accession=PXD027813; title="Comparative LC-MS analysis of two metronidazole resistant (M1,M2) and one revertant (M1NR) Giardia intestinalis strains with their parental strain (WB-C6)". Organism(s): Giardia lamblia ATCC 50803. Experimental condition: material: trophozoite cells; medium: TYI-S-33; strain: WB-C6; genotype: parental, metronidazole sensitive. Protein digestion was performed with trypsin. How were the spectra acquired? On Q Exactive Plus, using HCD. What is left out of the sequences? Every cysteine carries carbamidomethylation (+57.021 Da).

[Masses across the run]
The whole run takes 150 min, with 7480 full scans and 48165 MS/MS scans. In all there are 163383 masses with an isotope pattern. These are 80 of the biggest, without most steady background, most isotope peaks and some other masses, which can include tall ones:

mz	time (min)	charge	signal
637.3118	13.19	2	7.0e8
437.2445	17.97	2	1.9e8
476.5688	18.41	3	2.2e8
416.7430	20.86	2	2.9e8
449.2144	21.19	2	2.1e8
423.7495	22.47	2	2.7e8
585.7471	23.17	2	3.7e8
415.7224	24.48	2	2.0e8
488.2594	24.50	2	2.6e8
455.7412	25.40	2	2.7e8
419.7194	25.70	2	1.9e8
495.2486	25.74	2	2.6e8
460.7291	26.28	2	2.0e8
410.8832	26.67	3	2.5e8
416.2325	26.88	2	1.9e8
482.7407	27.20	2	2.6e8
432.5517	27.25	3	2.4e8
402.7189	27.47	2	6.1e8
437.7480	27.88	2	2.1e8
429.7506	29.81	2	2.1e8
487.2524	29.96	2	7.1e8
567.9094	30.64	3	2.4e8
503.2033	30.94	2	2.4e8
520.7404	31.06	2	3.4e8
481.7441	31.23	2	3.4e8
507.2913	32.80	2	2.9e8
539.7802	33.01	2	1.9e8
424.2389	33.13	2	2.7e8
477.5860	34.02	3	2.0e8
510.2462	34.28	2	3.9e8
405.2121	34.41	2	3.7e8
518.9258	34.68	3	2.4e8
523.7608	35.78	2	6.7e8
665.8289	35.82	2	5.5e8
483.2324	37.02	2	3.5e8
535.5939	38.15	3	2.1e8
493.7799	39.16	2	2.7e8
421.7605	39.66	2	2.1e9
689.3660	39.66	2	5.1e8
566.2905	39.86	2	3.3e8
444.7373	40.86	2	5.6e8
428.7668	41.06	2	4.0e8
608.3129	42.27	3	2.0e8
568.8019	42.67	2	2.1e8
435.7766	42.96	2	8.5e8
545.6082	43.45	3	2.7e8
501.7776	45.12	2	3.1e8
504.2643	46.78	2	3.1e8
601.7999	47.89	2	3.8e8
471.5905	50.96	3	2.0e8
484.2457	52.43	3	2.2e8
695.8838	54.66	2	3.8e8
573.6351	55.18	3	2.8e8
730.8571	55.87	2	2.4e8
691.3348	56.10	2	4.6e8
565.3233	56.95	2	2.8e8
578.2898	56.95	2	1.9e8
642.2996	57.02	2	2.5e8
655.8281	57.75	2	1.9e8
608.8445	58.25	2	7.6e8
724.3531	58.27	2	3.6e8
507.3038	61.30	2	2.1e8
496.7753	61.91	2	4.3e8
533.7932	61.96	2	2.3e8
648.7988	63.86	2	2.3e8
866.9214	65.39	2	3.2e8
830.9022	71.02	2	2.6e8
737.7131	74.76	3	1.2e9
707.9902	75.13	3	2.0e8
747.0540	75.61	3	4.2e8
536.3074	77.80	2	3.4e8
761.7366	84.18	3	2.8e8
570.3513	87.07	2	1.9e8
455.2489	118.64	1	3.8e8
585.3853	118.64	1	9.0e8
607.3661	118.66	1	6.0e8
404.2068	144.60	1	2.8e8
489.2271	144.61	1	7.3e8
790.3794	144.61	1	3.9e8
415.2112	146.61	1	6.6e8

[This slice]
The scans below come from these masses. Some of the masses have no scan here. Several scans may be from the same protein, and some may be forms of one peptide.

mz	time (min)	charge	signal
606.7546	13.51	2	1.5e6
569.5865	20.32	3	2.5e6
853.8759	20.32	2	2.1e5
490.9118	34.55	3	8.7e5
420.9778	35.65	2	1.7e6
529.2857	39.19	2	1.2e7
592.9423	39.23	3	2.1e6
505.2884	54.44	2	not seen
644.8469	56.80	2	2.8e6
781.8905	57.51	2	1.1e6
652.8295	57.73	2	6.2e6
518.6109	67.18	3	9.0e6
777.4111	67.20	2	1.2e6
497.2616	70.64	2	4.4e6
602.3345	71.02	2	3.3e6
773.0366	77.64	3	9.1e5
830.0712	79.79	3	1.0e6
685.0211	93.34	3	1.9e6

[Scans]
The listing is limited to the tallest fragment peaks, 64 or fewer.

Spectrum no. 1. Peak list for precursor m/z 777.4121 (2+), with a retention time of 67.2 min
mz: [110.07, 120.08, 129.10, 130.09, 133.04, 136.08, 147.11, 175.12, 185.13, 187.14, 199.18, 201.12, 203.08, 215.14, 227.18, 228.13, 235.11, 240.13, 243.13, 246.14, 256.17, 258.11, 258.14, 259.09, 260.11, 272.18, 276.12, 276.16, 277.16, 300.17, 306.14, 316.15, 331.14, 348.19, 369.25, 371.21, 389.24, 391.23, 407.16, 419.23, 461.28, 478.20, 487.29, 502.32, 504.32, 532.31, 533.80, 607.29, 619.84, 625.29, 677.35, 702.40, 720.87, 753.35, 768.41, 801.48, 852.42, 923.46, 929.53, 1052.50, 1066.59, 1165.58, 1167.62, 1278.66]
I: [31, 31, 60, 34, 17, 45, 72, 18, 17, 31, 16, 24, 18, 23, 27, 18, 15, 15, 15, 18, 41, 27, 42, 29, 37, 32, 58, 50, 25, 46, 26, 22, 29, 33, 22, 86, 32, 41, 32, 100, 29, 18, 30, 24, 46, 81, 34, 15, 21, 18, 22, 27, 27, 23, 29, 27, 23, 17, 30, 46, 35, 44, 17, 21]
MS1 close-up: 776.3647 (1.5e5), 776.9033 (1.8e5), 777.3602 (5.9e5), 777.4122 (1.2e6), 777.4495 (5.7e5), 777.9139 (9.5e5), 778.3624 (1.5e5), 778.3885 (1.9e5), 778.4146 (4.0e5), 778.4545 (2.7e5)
Likeliest peptide: LSDATHQVAELLEK (confident)
From: Ankyrin repeat protein 1 (GL50803_009720, A8B5M0)
Identified fragments:
mz,ion
147.11,y1+
129.10,y1-H2O+
276.16,y2+
1052.50,b10+
1165.58,b11+
258.14,y2-H2O+
1066.59,y9+
533.80,y9++
130.09,y1-NH3+
389.24,y3+
110.07,H immonium
929.53,y8+
768.41,precursor-H2O++
720.87,y13++
801.48,y7+
702.40,y6+
201.12,b2+
502.32,y4+
753.35,b7+
852.42,b8+
677.35,y12++
316.15,b3+
1278.66,b12+
619.84,y11++
625.29,b6+
923.46,b9+
607.29,b6-H2O+

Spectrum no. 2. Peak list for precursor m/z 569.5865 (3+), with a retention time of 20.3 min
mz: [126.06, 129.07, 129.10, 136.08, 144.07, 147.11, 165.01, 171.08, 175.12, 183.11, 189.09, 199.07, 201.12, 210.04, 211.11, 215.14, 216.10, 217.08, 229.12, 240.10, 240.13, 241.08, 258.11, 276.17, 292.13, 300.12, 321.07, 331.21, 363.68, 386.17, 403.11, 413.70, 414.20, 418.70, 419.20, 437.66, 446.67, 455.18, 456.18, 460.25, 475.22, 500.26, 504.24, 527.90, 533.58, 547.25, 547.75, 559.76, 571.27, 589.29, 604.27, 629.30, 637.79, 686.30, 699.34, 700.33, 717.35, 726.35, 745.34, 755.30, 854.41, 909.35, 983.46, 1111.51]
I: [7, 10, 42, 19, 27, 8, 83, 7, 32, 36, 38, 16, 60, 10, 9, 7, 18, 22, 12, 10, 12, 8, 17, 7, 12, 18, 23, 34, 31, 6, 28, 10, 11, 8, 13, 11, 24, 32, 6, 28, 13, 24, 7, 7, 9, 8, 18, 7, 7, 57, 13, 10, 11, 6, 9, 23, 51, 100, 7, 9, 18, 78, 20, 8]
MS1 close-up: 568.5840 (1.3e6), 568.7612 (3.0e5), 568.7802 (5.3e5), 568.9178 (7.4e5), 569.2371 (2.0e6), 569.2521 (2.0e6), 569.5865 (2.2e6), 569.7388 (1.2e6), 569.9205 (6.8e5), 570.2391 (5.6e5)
Likeliest peptide: DTTNYQEQPESHTR at M+1 (confident)
From: Kinase, NEK (GL50803_0016272, A8BGH6)
Identified fragments:
mz,ion
726.35,y6+
189.09,a2+
175.12,y1+
363.68,y6++
500.26,y4+
217.08,b2+
983.46,y8+
136.08,Y immonium
854.41,y7+
300.12,b3-H2O+
547.75,y9-NH3++
199.07,b2-H2O+
419.20,y7-NH3++
637.79,y10++
629.30,y5+
547.25,y9-H2O++
1111.51,y9+
418.70,y7-H2O++
745.34,y12++
276.17,y2+
686.30,y11-NH3++
386.17,internal-QEQ

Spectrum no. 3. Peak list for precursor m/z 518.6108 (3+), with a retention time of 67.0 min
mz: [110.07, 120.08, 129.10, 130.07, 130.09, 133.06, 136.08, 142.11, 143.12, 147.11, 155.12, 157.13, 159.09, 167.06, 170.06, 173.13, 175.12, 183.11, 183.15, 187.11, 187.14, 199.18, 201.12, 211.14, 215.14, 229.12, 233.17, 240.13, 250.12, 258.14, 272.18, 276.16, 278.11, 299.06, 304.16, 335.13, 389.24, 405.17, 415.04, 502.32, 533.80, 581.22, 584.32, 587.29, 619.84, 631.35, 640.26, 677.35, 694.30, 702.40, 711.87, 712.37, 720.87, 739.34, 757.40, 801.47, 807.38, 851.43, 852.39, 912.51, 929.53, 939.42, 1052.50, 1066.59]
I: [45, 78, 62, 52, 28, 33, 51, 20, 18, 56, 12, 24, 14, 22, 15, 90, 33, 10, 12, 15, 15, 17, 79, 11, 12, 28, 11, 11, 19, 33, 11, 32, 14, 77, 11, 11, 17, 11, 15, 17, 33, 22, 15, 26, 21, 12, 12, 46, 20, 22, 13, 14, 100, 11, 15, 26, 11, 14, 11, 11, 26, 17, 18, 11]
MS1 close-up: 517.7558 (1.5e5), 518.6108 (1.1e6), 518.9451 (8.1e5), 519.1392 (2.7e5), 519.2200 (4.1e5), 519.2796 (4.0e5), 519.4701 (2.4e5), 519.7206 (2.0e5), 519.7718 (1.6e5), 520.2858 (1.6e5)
The same neutral mass as scan 1, in a different charge state and at about the same time. The peaks in common include that scan's y6+, y7+, y8+, y9+, y9++, y11++, y12++ and y13++.
Likeliest peptide: LSDATHQVAELLEK (confident)
From: Ankyrin repeat protein 1 (GL50803_009720, A8B5M0)
Identified fragments:
mz,ion
720.87,y13++
173.13,a2+
201.12,b2+
129.10,y1-H2O+
147.11,y1+
677.35,y12++
110.07,H immonium
258.14,y2-H2O+
533.80,y9++
276.16,y2+
130.09,y1-NH3+
929.53,y8+
801.47,y7+
702.40,y6+
619.84,y11++
1052.50,b10+
389.24,y3+
502.32,y4+
584.32,y10++
712.37,y13-H2O++ iso1
711.87,y13-H2O++
1066.59,y9+
912.51,y8-NH3+
183.11,b2-H2O+

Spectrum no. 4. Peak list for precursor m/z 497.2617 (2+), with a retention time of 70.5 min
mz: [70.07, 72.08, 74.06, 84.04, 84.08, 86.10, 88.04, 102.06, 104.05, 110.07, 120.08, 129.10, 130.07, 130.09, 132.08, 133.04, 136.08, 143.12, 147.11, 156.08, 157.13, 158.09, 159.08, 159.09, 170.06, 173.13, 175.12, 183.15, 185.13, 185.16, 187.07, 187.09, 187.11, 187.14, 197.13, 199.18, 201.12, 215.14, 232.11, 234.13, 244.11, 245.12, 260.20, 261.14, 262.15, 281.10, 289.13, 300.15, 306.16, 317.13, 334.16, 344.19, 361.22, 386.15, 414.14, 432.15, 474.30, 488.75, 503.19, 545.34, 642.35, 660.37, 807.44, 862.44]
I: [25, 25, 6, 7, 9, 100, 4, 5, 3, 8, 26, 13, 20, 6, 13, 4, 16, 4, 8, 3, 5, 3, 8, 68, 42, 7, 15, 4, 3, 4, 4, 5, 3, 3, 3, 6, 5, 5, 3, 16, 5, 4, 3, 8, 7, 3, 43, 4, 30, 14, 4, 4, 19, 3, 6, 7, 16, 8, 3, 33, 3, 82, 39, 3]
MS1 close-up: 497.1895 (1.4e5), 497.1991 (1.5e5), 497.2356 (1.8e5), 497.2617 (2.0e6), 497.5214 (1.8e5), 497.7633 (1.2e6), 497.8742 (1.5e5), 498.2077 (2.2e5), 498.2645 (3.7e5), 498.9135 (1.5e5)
Likeliest peptide: WFDAIVSR (confident)
From: Ankyrin repeat protein 1 (GL50803_009720, A8B5M0)
Identified fragments:
mz,ion
86.10,L/I immonium
660.37,y6+
159.09,W immonium
807.44,y7+
545.34,y5+
306.16,a2+
120.08,F immonium
72.08,V immonium
361.22,y3+
474.30,y4+
175.12,y1+
488.75,precursor-NH3++
159.08,internal-DA-CO
262.15,y2+
157.13,internal-AI-CO
300.15,internal-DAI
88.04,D immonium
334.16,b2+
344.19,y3-NH3+
245.12,y2-NH3+
187.07,internal-DA
158.09,y1-NH3+
642.35,y6-H2O+
185.13,internal-AI
187.11,internal-VS

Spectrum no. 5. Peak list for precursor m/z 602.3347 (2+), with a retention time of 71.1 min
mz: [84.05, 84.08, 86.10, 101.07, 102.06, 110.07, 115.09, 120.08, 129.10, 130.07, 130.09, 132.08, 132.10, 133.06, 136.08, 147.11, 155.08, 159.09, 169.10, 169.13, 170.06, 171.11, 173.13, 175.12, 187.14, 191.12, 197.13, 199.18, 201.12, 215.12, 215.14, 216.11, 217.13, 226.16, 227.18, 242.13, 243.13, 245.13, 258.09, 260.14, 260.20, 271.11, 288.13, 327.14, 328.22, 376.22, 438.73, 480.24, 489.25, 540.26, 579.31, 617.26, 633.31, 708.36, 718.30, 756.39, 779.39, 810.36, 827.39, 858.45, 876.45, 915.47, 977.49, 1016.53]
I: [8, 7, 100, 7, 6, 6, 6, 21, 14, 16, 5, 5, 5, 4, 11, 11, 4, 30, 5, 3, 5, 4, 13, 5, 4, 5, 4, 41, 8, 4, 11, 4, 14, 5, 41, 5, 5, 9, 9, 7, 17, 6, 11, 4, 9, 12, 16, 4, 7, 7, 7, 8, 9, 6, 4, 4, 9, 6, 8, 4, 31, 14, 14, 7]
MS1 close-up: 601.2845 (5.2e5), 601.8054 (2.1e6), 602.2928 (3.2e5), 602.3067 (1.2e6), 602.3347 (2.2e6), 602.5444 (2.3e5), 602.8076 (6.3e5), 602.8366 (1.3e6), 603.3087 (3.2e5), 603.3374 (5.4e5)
Likeliest peptide: ILTPAEGFDLK (confident)
From: Kinase, NEK (GL50803_0016272, A8BGH6)
Identified fragments:
mz,ion
86.10,L/I immonium
227.18,b2+
199.18,a2+
876.45,y8+
120.08,F immonium
260.20,y2+
438.73,y8++
129.10,y1-H2O+
977.49,y9+
147.11,y1+
215.14,internal-LT
328.22,b3+
779.39,y7+
617.26,internal-PAEGFD
84.05,E-H2O immonium
579.31,y5+
84.08,K-NH3 immonium
489.25,y9++
708.36,y6+
102.06,E immonium
130.09,y1-NH3+
169.10,internal-PA
197.13,internal-LT-H2O
480.24,y9-H2O++
187.14,internal-LT-CO

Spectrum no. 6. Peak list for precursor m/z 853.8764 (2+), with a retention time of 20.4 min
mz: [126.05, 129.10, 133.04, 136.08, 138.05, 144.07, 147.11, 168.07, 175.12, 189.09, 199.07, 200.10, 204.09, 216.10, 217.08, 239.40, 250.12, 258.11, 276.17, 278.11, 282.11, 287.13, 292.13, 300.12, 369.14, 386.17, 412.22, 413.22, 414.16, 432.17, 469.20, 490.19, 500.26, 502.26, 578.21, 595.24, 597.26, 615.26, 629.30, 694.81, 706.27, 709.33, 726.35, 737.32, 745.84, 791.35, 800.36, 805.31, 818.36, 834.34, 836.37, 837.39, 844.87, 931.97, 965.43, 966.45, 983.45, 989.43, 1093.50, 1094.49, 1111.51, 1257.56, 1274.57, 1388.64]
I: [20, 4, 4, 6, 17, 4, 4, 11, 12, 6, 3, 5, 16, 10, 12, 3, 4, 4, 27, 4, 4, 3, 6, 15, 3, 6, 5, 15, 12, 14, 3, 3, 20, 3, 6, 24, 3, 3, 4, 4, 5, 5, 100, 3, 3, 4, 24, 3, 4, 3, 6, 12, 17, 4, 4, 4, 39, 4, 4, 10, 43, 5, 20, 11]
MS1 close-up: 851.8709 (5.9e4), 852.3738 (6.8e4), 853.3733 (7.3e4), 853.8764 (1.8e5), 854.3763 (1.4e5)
Likeliest peptide: DTTNYQEQPESHTR at M+1 (confident)
From: Kinase, NEK (GL50803_0016272, A8BGH6)
Identified fragments:
mz,ion
726.35,y6+
1111.51,y9+
983.45,y8+
276.17,y2+
595.24,b5+
500.26,y4+
1274.57,y10+
844.87,precursor-NH3++
300.12,b3-H2O+
413.22,y3+
432.17,b4+
414.16,b4-H2O+
175.12,y1+
837.39,y7-NH3+
217.08,b2+
1094.49,y9-NH3+
216.10,internal-TN
136.08,Y immonium
386.17,internal-QEQ
578.21,b5-NH3+
189.09,a2+
292.13,internal-YQ
706.27,b6-NH3+
709.33,y6-NH3+
1257.56,y10-NH3+
250.12,internal-NY-CO
1093.50,y9-H2O+
694.81,y11++
629.30,y5+
278.11,internal-NY
258.11,internal-QE
199.07,b2-H2O+

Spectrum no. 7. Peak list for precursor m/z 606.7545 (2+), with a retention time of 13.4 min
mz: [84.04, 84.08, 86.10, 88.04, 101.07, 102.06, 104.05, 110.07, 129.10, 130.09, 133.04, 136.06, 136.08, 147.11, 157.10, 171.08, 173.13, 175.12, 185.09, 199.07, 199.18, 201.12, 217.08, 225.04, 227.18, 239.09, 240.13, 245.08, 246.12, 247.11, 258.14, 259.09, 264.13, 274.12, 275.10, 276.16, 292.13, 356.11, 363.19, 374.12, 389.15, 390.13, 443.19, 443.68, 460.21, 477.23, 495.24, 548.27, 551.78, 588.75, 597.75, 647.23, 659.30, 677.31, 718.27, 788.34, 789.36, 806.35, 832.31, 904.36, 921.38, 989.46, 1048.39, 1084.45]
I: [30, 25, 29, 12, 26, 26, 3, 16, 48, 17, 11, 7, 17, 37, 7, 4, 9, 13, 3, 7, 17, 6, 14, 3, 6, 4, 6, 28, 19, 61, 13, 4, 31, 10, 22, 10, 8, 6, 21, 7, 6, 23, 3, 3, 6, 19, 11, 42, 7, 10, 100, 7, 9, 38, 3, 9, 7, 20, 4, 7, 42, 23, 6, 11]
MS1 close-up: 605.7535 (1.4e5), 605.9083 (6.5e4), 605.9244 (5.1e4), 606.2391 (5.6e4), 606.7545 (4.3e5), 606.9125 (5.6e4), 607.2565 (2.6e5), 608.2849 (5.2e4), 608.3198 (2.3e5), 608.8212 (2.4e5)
Likeliest peptide: QYDEEANSEK (confident)
From: Kinase, NEK (GL50803_0016272, A8BGH6)
Identified fragments:
mz,ion
597.75,precursor-H2O++
129.10,y1-H2O+
921.38,y8+
548.27,y5+
677.31,y6+
147.11,y1+
264.13,a2+
84.04,E-H2O immonium
245.08,internal-DE
101.07,a1+
102.06,E immonium
84.08,K-NH3 immonium
390.13,b3-NH3+
275.10,b2-NH3+
363.19,y3+
806.35,y7+
477.23,y4+
136.08,Y immonium
130.09,y1-NH3+
217.08,internal-SE
258.14,y2-H2O+
88.04,D immonium
1084.45,y9+
276.16,y2+
274.12,b2-H2O+
788.34,y7-H2O+
659.30,y6-H2O+
292.13,b2+
647.23,b5-H2O+
904.36,y8-NH3+
374.12,internal-DEE
199.07,internal-SE-H2O
389.15,b3-H2O+
356.11,internal-DEE-H2O
460.21,y4-NH3+
1048.39,b9-H2O+
259.09,internal-EE
832.31,b7-H2O+
718.27,b6-H2O+

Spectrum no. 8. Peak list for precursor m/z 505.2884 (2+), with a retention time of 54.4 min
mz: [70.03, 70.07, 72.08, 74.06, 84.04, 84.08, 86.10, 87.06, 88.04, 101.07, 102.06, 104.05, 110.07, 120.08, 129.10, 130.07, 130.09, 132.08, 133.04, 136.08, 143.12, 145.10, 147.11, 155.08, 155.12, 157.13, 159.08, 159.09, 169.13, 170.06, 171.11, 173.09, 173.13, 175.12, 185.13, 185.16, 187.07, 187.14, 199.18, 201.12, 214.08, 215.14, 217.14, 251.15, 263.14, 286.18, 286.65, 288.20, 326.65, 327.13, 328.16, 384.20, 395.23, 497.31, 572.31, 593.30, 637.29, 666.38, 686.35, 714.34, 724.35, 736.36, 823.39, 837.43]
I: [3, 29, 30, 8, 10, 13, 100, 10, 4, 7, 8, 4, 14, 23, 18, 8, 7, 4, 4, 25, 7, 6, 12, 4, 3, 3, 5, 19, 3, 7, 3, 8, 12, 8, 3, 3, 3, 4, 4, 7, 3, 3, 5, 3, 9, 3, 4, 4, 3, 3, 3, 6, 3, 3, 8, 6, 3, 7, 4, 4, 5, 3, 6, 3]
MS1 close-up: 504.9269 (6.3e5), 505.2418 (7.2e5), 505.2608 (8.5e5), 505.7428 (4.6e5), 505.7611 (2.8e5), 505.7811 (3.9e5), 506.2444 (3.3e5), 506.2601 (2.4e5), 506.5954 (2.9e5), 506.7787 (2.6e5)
Likeliest peptide: no reliable match

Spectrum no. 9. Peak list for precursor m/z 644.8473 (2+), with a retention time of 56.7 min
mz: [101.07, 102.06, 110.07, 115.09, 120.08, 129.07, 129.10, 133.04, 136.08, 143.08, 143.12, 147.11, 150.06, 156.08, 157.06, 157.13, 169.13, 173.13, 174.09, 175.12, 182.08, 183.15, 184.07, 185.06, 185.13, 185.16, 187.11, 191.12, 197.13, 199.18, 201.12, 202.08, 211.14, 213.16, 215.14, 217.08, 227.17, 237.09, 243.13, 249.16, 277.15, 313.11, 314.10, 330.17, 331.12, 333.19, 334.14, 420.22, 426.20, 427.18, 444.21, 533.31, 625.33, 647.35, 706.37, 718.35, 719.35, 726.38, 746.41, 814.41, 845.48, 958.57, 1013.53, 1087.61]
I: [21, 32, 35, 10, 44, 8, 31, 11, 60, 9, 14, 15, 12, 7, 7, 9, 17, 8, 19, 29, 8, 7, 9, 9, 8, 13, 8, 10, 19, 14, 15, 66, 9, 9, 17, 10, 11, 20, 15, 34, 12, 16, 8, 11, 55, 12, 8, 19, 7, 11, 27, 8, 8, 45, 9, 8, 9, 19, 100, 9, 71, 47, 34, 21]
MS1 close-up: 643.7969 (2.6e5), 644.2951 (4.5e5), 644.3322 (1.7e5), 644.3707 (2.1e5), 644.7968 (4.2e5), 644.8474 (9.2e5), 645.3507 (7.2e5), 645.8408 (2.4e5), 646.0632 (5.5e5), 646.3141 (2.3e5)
Likeliest peptide: NSELVVNLSSAR (confident)
From: Ankyrin repeat protein 1 (GL50803_009720, A8B5M0)
Identified fragments:
mz,ion
746.41,y7+
845.48,y8+
202.08,b2+
331.12,b3+
958.57,y9+
647.35,y6+
102.06,E immonium
175.12,y1+
444.21,b4+
1087.61,y10+
174.09,a2+
420.22,y4+
215.14,internal-EL-CO
313.11,b3-H2O+
201.12,internal-LS
243.13,internal-EL
185.16,internal-LV-CO
333.19,y3+
330.17,internal-SEL
427.18,b4-NH3+
217.08,internal-SE
213.16,internal-LV
184.07,b2-H2O+
185.06,b2-NH3+
533.31,y5+
173.13,internal-LS-CO
314.10,b3-NH3+
426.20,b4-H2O+

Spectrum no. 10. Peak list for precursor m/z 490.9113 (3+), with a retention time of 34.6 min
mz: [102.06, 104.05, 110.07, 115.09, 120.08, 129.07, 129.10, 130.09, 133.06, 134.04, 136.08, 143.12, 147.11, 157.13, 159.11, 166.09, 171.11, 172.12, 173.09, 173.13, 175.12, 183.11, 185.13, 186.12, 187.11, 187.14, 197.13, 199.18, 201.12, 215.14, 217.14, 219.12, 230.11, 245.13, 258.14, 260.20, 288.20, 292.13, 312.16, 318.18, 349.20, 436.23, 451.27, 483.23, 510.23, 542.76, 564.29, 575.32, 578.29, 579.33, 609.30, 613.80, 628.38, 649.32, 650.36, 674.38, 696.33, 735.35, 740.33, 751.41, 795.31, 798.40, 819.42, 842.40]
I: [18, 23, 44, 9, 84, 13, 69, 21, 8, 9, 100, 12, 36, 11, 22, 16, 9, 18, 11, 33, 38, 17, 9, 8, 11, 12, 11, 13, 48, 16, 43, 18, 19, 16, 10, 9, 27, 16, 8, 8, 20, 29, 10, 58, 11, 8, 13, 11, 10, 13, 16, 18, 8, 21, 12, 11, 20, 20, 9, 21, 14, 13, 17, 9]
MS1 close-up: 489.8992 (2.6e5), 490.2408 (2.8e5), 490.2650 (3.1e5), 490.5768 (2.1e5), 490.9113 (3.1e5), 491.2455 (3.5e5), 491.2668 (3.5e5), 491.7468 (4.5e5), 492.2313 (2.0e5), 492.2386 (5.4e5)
Likeliest peptide: MLAAQNGHLECVK (fairly confident)
From: Kinase, NEK (GL50803_0016272, A8BGH6)
Identified fragments:
mz,ion
129.10,y1-H2O+
110.07,H immonium
217.14,a2+
147.11,y1+
104.05,M immonium
130.09,y1-NH3+
102.06,E immonium
613.80,y11++
245.13,b2+
578.29,y10++
542.76,y9++

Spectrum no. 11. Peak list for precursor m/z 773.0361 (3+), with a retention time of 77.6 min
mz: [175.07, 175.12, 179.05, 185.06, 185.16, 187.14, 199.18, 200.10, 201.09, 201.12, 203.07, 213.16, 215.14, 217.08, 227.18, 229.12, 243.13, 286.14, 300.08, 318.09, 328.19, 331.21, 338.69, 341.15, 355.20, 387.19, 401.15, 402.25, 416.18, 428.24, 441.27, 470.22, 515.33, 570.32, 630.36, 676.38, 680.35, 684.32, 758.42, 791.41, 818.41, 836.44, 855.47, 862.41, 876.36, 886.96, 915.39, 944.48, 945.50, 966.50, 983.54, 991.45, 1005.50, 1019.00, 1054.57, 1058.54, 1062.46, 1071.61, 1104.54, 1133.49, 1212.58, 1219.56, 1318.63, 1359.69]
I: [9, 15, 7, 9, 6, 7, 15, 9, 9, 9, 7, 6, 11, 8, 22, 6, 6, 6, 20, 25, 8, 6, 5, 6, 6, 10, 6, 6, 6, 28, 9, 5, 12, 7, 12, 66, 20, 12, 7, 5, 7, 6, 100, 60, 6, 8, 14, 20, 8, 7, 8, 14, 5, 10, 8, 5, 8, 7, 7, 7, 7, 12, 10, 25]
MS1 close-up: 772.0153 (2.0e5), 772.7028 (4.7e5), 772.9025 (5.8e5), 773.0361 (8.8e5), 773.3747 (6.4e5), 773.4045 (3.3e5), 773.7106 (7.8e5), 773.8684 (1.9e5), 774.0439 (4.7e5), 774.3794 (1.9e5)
Likeliest peptide: VADTPMGDQFAEAQPQDLAGVR at M+1 (confident)
From: Kinase, NEK (GL50803_0016272, A8BGH6)
Identified fragments:
mz,ion
855.47,y8+
428.24,y8++
175.12,y1+
915.39,b9+
515.33,y5+
630.36,y6+
387.19,b4+
1062.46,b10+
983.54,y9+
1054.57,y10+
1133.49,b11+
758.42,y7+
966.50,y9-NH3+
402.25,y4+
341.15,internal-PQD
401.15,internal-PMGD
331.21,y3+
286.14,b3+

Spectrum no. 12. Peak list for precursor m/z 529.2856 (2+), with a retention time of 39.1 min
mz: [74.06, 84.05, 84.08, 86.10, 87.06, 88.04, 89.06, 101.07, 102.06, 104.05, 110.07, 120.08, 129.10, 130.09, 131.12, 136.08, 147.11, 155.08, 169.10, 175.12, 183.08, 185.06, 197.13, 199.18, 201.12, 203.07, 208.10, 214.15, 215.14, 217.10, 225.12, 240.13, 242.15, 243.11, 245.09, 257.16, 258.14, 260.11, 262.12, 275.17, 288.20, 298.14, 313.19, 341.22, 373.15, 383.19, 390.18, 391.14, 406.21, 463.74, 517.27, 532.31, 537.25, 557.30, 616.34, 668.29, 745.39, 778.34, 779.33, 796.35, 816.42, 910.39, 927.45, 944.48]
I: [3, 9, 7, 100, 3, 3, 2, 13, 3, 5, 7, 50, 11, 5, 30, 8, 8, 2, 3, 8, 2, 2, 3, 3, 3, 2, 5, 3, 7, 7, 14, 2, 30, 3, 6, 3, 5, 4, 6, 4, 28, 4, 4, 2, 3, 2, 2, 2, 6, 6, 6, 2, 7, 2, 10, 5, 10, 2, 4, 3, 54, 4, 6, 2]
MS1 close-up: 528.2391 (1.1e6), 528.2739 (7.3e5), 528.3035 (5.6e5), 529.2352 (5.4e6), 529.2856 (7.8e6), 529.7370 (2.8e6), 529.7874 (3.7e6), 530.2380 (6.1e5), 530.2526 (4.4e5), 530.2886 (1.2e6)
Likeliest peptide: LQAEVNDLR (confident)
From: Ankyrin repeat protein 1 (GL50803_009720, A8B5M0)
Identified fragments:
mz,ion
86.10,L/I immonium
816.42,y7+
242.15,b2+
288.20,y2+
225.12,b2-NH3+
101.07,Q immonium
745.39,y6+
616.34,y5+
84.05,E-H2O immonium
175.12,y1+
927.45,y8-NH3+
517.27,y4+
463.74,y8-H2O++
313.19,b3+
87.06,N immonium
88.04,D immonium
102.06,E immonium
214.15,a2+
944.48,y8+

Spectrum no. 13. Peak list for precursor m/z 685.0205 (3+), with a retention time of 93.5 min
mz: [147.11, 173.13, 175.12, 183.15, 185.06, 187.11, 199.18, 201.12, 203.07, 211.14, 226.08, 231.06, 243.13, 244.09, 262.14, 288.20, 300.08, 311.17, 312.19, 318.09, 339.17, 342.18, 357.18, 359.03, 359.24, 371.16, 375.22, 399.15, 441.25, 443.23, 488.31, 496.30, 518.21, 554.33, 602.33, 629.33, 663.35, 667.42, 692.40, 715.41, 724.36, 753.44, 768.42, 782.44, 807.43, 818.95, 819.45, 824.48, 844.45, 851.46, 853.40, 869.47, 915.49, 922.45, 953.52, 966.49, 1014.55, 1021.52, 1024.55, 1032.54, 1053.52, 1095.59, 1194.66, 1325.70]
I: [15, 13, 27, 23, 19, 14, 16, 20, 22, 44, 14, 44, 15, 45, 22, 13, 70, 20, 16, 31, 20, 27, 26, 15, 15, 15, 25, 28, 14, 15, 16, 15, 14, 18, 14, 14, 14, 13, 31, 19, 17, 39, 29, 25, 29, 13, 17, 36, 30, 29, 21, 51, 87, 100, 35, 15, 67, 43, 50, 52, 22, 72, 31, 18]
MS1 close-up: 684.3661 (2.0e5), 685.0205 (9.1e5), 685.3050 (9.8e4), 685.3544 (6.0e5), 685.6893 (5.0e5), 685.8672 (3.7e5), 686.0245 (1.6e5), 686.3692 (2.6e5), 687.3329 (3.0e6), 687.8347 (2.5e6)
Likeliest peptide: DDSVTPLMVAAEAGSIHALR (confident)
From: Ankyrin repeat protein 1 (GL50803_009720, A8B5M0)
Identified fragments:
mz,ion
1095.59,y11+
300.08,b3-H2O+
1024.55,y10+
231.06,b2+
753.44,y7+
824.48,y8+
953.52,y9+
318.09,b3+
1194.66,y12+
768.42,y15++
399.15,b4-H2O+
175.12,y1+
342.18,internal-PLM
203.07,a2+
1325.70,y13+
819.45,y16++ iso1
312.19,internal-TPL
359.24,y3+
443.23,internal-TPLM
496.30,y4+
441.25,internal-PLMV
663.35,y13++
518.21,b5+
818.95,y16++
288.20,y2+
Probably co-isolated: ENIVAELNEALR, 2+, precursor 685.87. Ions: b2+ 244.09, b3+ 357.18, y5+ 602.33, y6+ 715.41, y7+ 844.45, y8+ 915.49

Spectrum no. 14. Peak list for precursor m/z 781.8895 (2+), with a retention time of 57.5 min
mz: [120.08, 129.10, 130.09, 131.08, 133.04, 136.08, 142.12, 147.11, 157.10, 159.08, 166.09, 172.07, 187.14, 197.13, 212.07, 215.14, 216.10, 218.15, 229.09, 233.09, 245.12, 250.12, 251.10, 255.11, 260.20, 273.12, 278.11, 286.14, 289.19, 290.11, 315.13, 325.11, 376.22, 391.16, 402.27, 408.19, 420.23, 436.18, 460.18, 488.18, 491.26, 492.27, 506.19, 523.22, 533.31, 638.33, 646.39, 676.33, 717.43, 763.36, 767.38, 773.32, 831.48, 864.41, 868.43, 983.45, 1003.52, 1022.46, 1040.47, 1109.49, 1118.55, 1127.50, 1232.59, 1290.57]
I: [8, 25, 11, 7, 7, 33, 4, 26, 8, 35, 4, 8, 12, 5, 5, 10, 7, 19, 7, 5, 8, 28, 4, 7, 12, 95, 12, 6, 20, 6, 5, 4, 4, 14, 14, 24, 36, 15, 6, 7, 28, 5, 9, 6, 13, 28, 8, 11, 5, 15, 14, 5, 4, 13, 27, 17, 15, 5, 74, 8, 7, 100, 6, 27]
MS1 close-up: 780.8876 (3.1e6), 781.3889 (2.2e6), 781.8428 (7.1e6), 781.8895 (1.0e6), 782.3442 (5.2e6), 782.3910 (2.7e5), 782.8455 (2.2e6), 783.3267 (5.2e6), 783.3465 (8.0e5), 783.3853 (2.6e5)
Likeliest peptide: LTNNDGDNALMLAAK at M+2 (confident)
From: Ankyrin repeat protein 1 (GL50803_009720, A8B5M0)
Identified fragments:
mz,ion
147.11,y1+
129.10,y1-H2O+
289.19,y3+
218.15,y2+
1003.52,y10+
402.27,y4+
533.31,y5+
187.14,a2+
130.09,y1-NH3+
215.14,b2+
646.39,y6+
1118.55,y11+
1232.59,y12+
717.43,y7+
197.13,b2-H2O+
831.48,y8+

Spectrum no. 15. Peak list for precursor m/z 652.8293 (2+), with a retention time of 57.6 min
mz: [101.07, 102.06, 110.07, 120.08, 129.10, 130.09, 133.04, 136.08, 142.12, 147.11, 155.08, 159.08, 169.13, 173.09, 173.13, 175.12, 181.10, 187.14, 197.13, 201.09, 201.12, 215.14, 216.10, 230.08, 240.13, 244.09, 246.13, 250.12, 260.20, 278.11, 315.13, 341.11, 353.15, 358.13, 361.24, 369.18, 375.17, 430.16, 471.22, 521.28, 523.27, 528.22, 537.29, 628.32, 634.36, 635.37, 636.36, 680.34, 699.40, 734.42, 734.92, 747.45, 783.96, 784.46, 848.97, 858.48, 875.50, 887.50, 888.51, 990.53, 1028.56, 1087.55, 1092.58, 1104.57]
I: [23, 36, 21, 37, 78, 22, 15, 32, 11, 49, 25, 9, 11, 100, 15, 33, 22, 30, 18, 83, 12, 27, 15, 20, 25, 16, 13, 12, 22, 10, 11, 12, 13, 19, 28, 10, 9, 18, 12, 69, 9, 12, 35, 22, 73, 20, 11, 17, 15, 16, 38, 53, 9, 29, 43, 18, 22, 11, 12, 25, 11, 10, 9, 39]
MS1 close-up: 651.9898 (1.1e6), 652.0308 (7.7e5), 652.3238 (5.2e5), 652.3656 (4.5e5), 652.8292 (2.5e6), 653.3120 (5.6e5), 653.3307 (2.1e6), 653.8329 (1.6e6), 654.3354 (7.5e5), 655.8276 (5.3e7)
Likeliest peptide: AENDQLLCTLK (confident)
From: Ankyrin repeat protein 1 (GL50803_009720, A8B5M0)
Identified fragments:
mz,ion
173.09,a2+
201.09,b2+
129.10,y1-H2O+
634.36,y5+
521.28,y4+
747.45,y6+
147.11,y1+
1104.57,y9+
102.06,E immonium
187.14,internal-TL-CO
361.24,y3+
215.14,internal-TL
990.53,y8+
101.07,Q immonium
130.09,y1-NH3+
260.20,y2+
875.50,y7+
230.08,internal-ND
358.13,internal-NDQ
430.16,b4+
197.13,internal-TL-H2O
858.48,y7-NH3+
244.09,internal-EN
133.04,C(cam) immonium
216.10,internal-EN-CO
471.22,internal-NDQL
315.13,b3+
1087.55,y9-NH3+
375.17,internal-LCT

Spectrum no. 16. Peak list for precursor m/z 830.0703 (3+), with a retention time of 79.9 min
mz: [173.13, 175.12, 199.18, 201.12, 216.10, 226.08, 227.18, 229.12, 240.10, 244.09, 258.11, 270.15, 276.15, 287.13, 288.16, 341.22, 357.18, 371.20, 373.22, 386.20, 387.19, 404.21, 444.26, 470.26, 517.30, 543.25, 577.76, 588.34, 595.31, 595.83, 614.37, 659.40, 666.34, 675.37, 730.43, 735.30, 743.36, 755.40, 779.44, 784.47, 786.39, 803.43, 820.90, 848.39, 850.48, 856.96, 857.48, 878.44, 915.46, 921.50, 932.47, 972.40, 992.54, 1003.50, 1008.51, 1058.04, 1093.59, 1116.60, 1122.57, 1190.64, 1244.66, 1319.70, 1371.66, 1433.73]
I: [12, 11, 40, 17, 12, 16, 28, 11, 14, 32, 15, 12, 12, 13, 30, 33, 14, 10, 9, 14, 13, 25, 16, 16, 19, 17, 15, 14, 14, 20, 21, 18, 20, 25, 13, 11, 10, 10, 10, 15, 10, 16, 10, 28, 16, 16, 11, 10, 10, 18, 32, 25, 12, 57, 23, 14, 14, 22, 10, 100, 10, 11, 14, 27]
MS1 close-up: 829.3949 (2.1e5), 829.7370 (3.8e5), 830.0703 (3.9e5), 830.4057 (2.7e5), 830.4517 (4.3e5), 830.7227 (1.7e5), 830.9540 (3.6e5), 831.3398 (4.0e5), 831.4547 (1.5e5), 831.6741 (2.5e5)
Likeliest peptide: NGQQNSIDDLSAQLAEQSAIQEK at M+1 (confident)
From: Ankyrin repeat protein 1 (GL50803_009720, A8B5M0)
Identified fragments:
mz,ion
1003.50,y9+
932.47,y8+
972.40,b9+
675.37,y6+
404.21,y3+
1116.60,y10+
517.30,y4+
803.43,y7+
386.20,y3-H2O+
588.34,y5+
287.13,internal-SAQ
387.19,y3-NH3+
276.15,y2+
1244.66,y11+
915.46,y8-NH3+
786.39,y7-NH3+

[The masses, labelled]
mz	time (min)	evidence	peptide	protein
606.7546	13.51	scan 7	QYDEEANSEK	Kinase, NEK (A8BGH6)
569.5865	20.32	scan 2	DTTNYQEQPESHTR at M+1	Kinase, NEK (A8BGH6)
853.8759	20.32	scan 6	DTTNYQEQPESHTR at M+1	Kinase, NEK (A8BGH6)
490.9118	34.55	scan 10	MLAAQNGHLECVK	Kinase, NEK (A8BGH6)
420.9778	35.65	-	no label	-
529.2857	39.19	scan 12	LQAEVNDLR	Ankyrin repeat protein 1 (A8B5M0)
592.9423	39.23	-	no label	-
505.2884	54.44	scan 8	no label	-
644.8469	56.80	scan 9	NSELVVNLSSAR	Ankyrin repeat protein 1 (A8B5M0)
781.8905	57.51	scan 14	LTNNDGDNALMLAAK at M+2	Ankyrin repeat protein 1 (A8B5M0)
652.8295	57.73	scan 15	AENDQLLCTLK	Ankyrin repeat protein 1 (A8B5M0)
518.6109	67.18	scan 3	LSDATHQVAELLEK	Ankyrin repeat protein 1 (A8B5M0)
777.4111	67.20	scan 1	LSDATHQVAELLEK	Ankyrin repeat protein 1 (A8B5M0)
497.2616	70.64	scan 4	WFDAIVSR	Ankyrin repeat protein 1 (A8B5M0)
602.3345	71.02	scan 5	ILTPAEGFDLK	Kinase, NEK (A8BGH6)
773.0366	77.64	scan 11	VADTPMGDQFAEAQPQDLAGVR at M+1	Kinase, NEK (A8BGH6)
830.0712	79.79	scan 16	NGQQNSIDDLSAQLAEQSAIQEK at M+1	Ankyrin repeat protein 1 (A8B5M0)
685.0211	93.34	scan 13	DDSVTPLMVAAEAGSIHALR	Ankyrin repeat protein 1 (A8B5M0)

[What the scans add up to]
- Scans 1, 3, 4, 9, 12, 13, 14, 15 and 16: 8 peptides of Ankyrin repeat protein 1 (GL50803_009720, A8B5M0). These scans cover residues 7-14, 60-74, 94-113, 215-226 and 257-313 of its 1024 residues.
- Scans 2, 5, 6, 7, 10 and 11: 5 peptides of Kinase, NEK (GL50803_0016272, A8BGH6). These scans cover residues 386-395, 428-441, 497-518, 615-625 and 966-978 of its 1233 residues.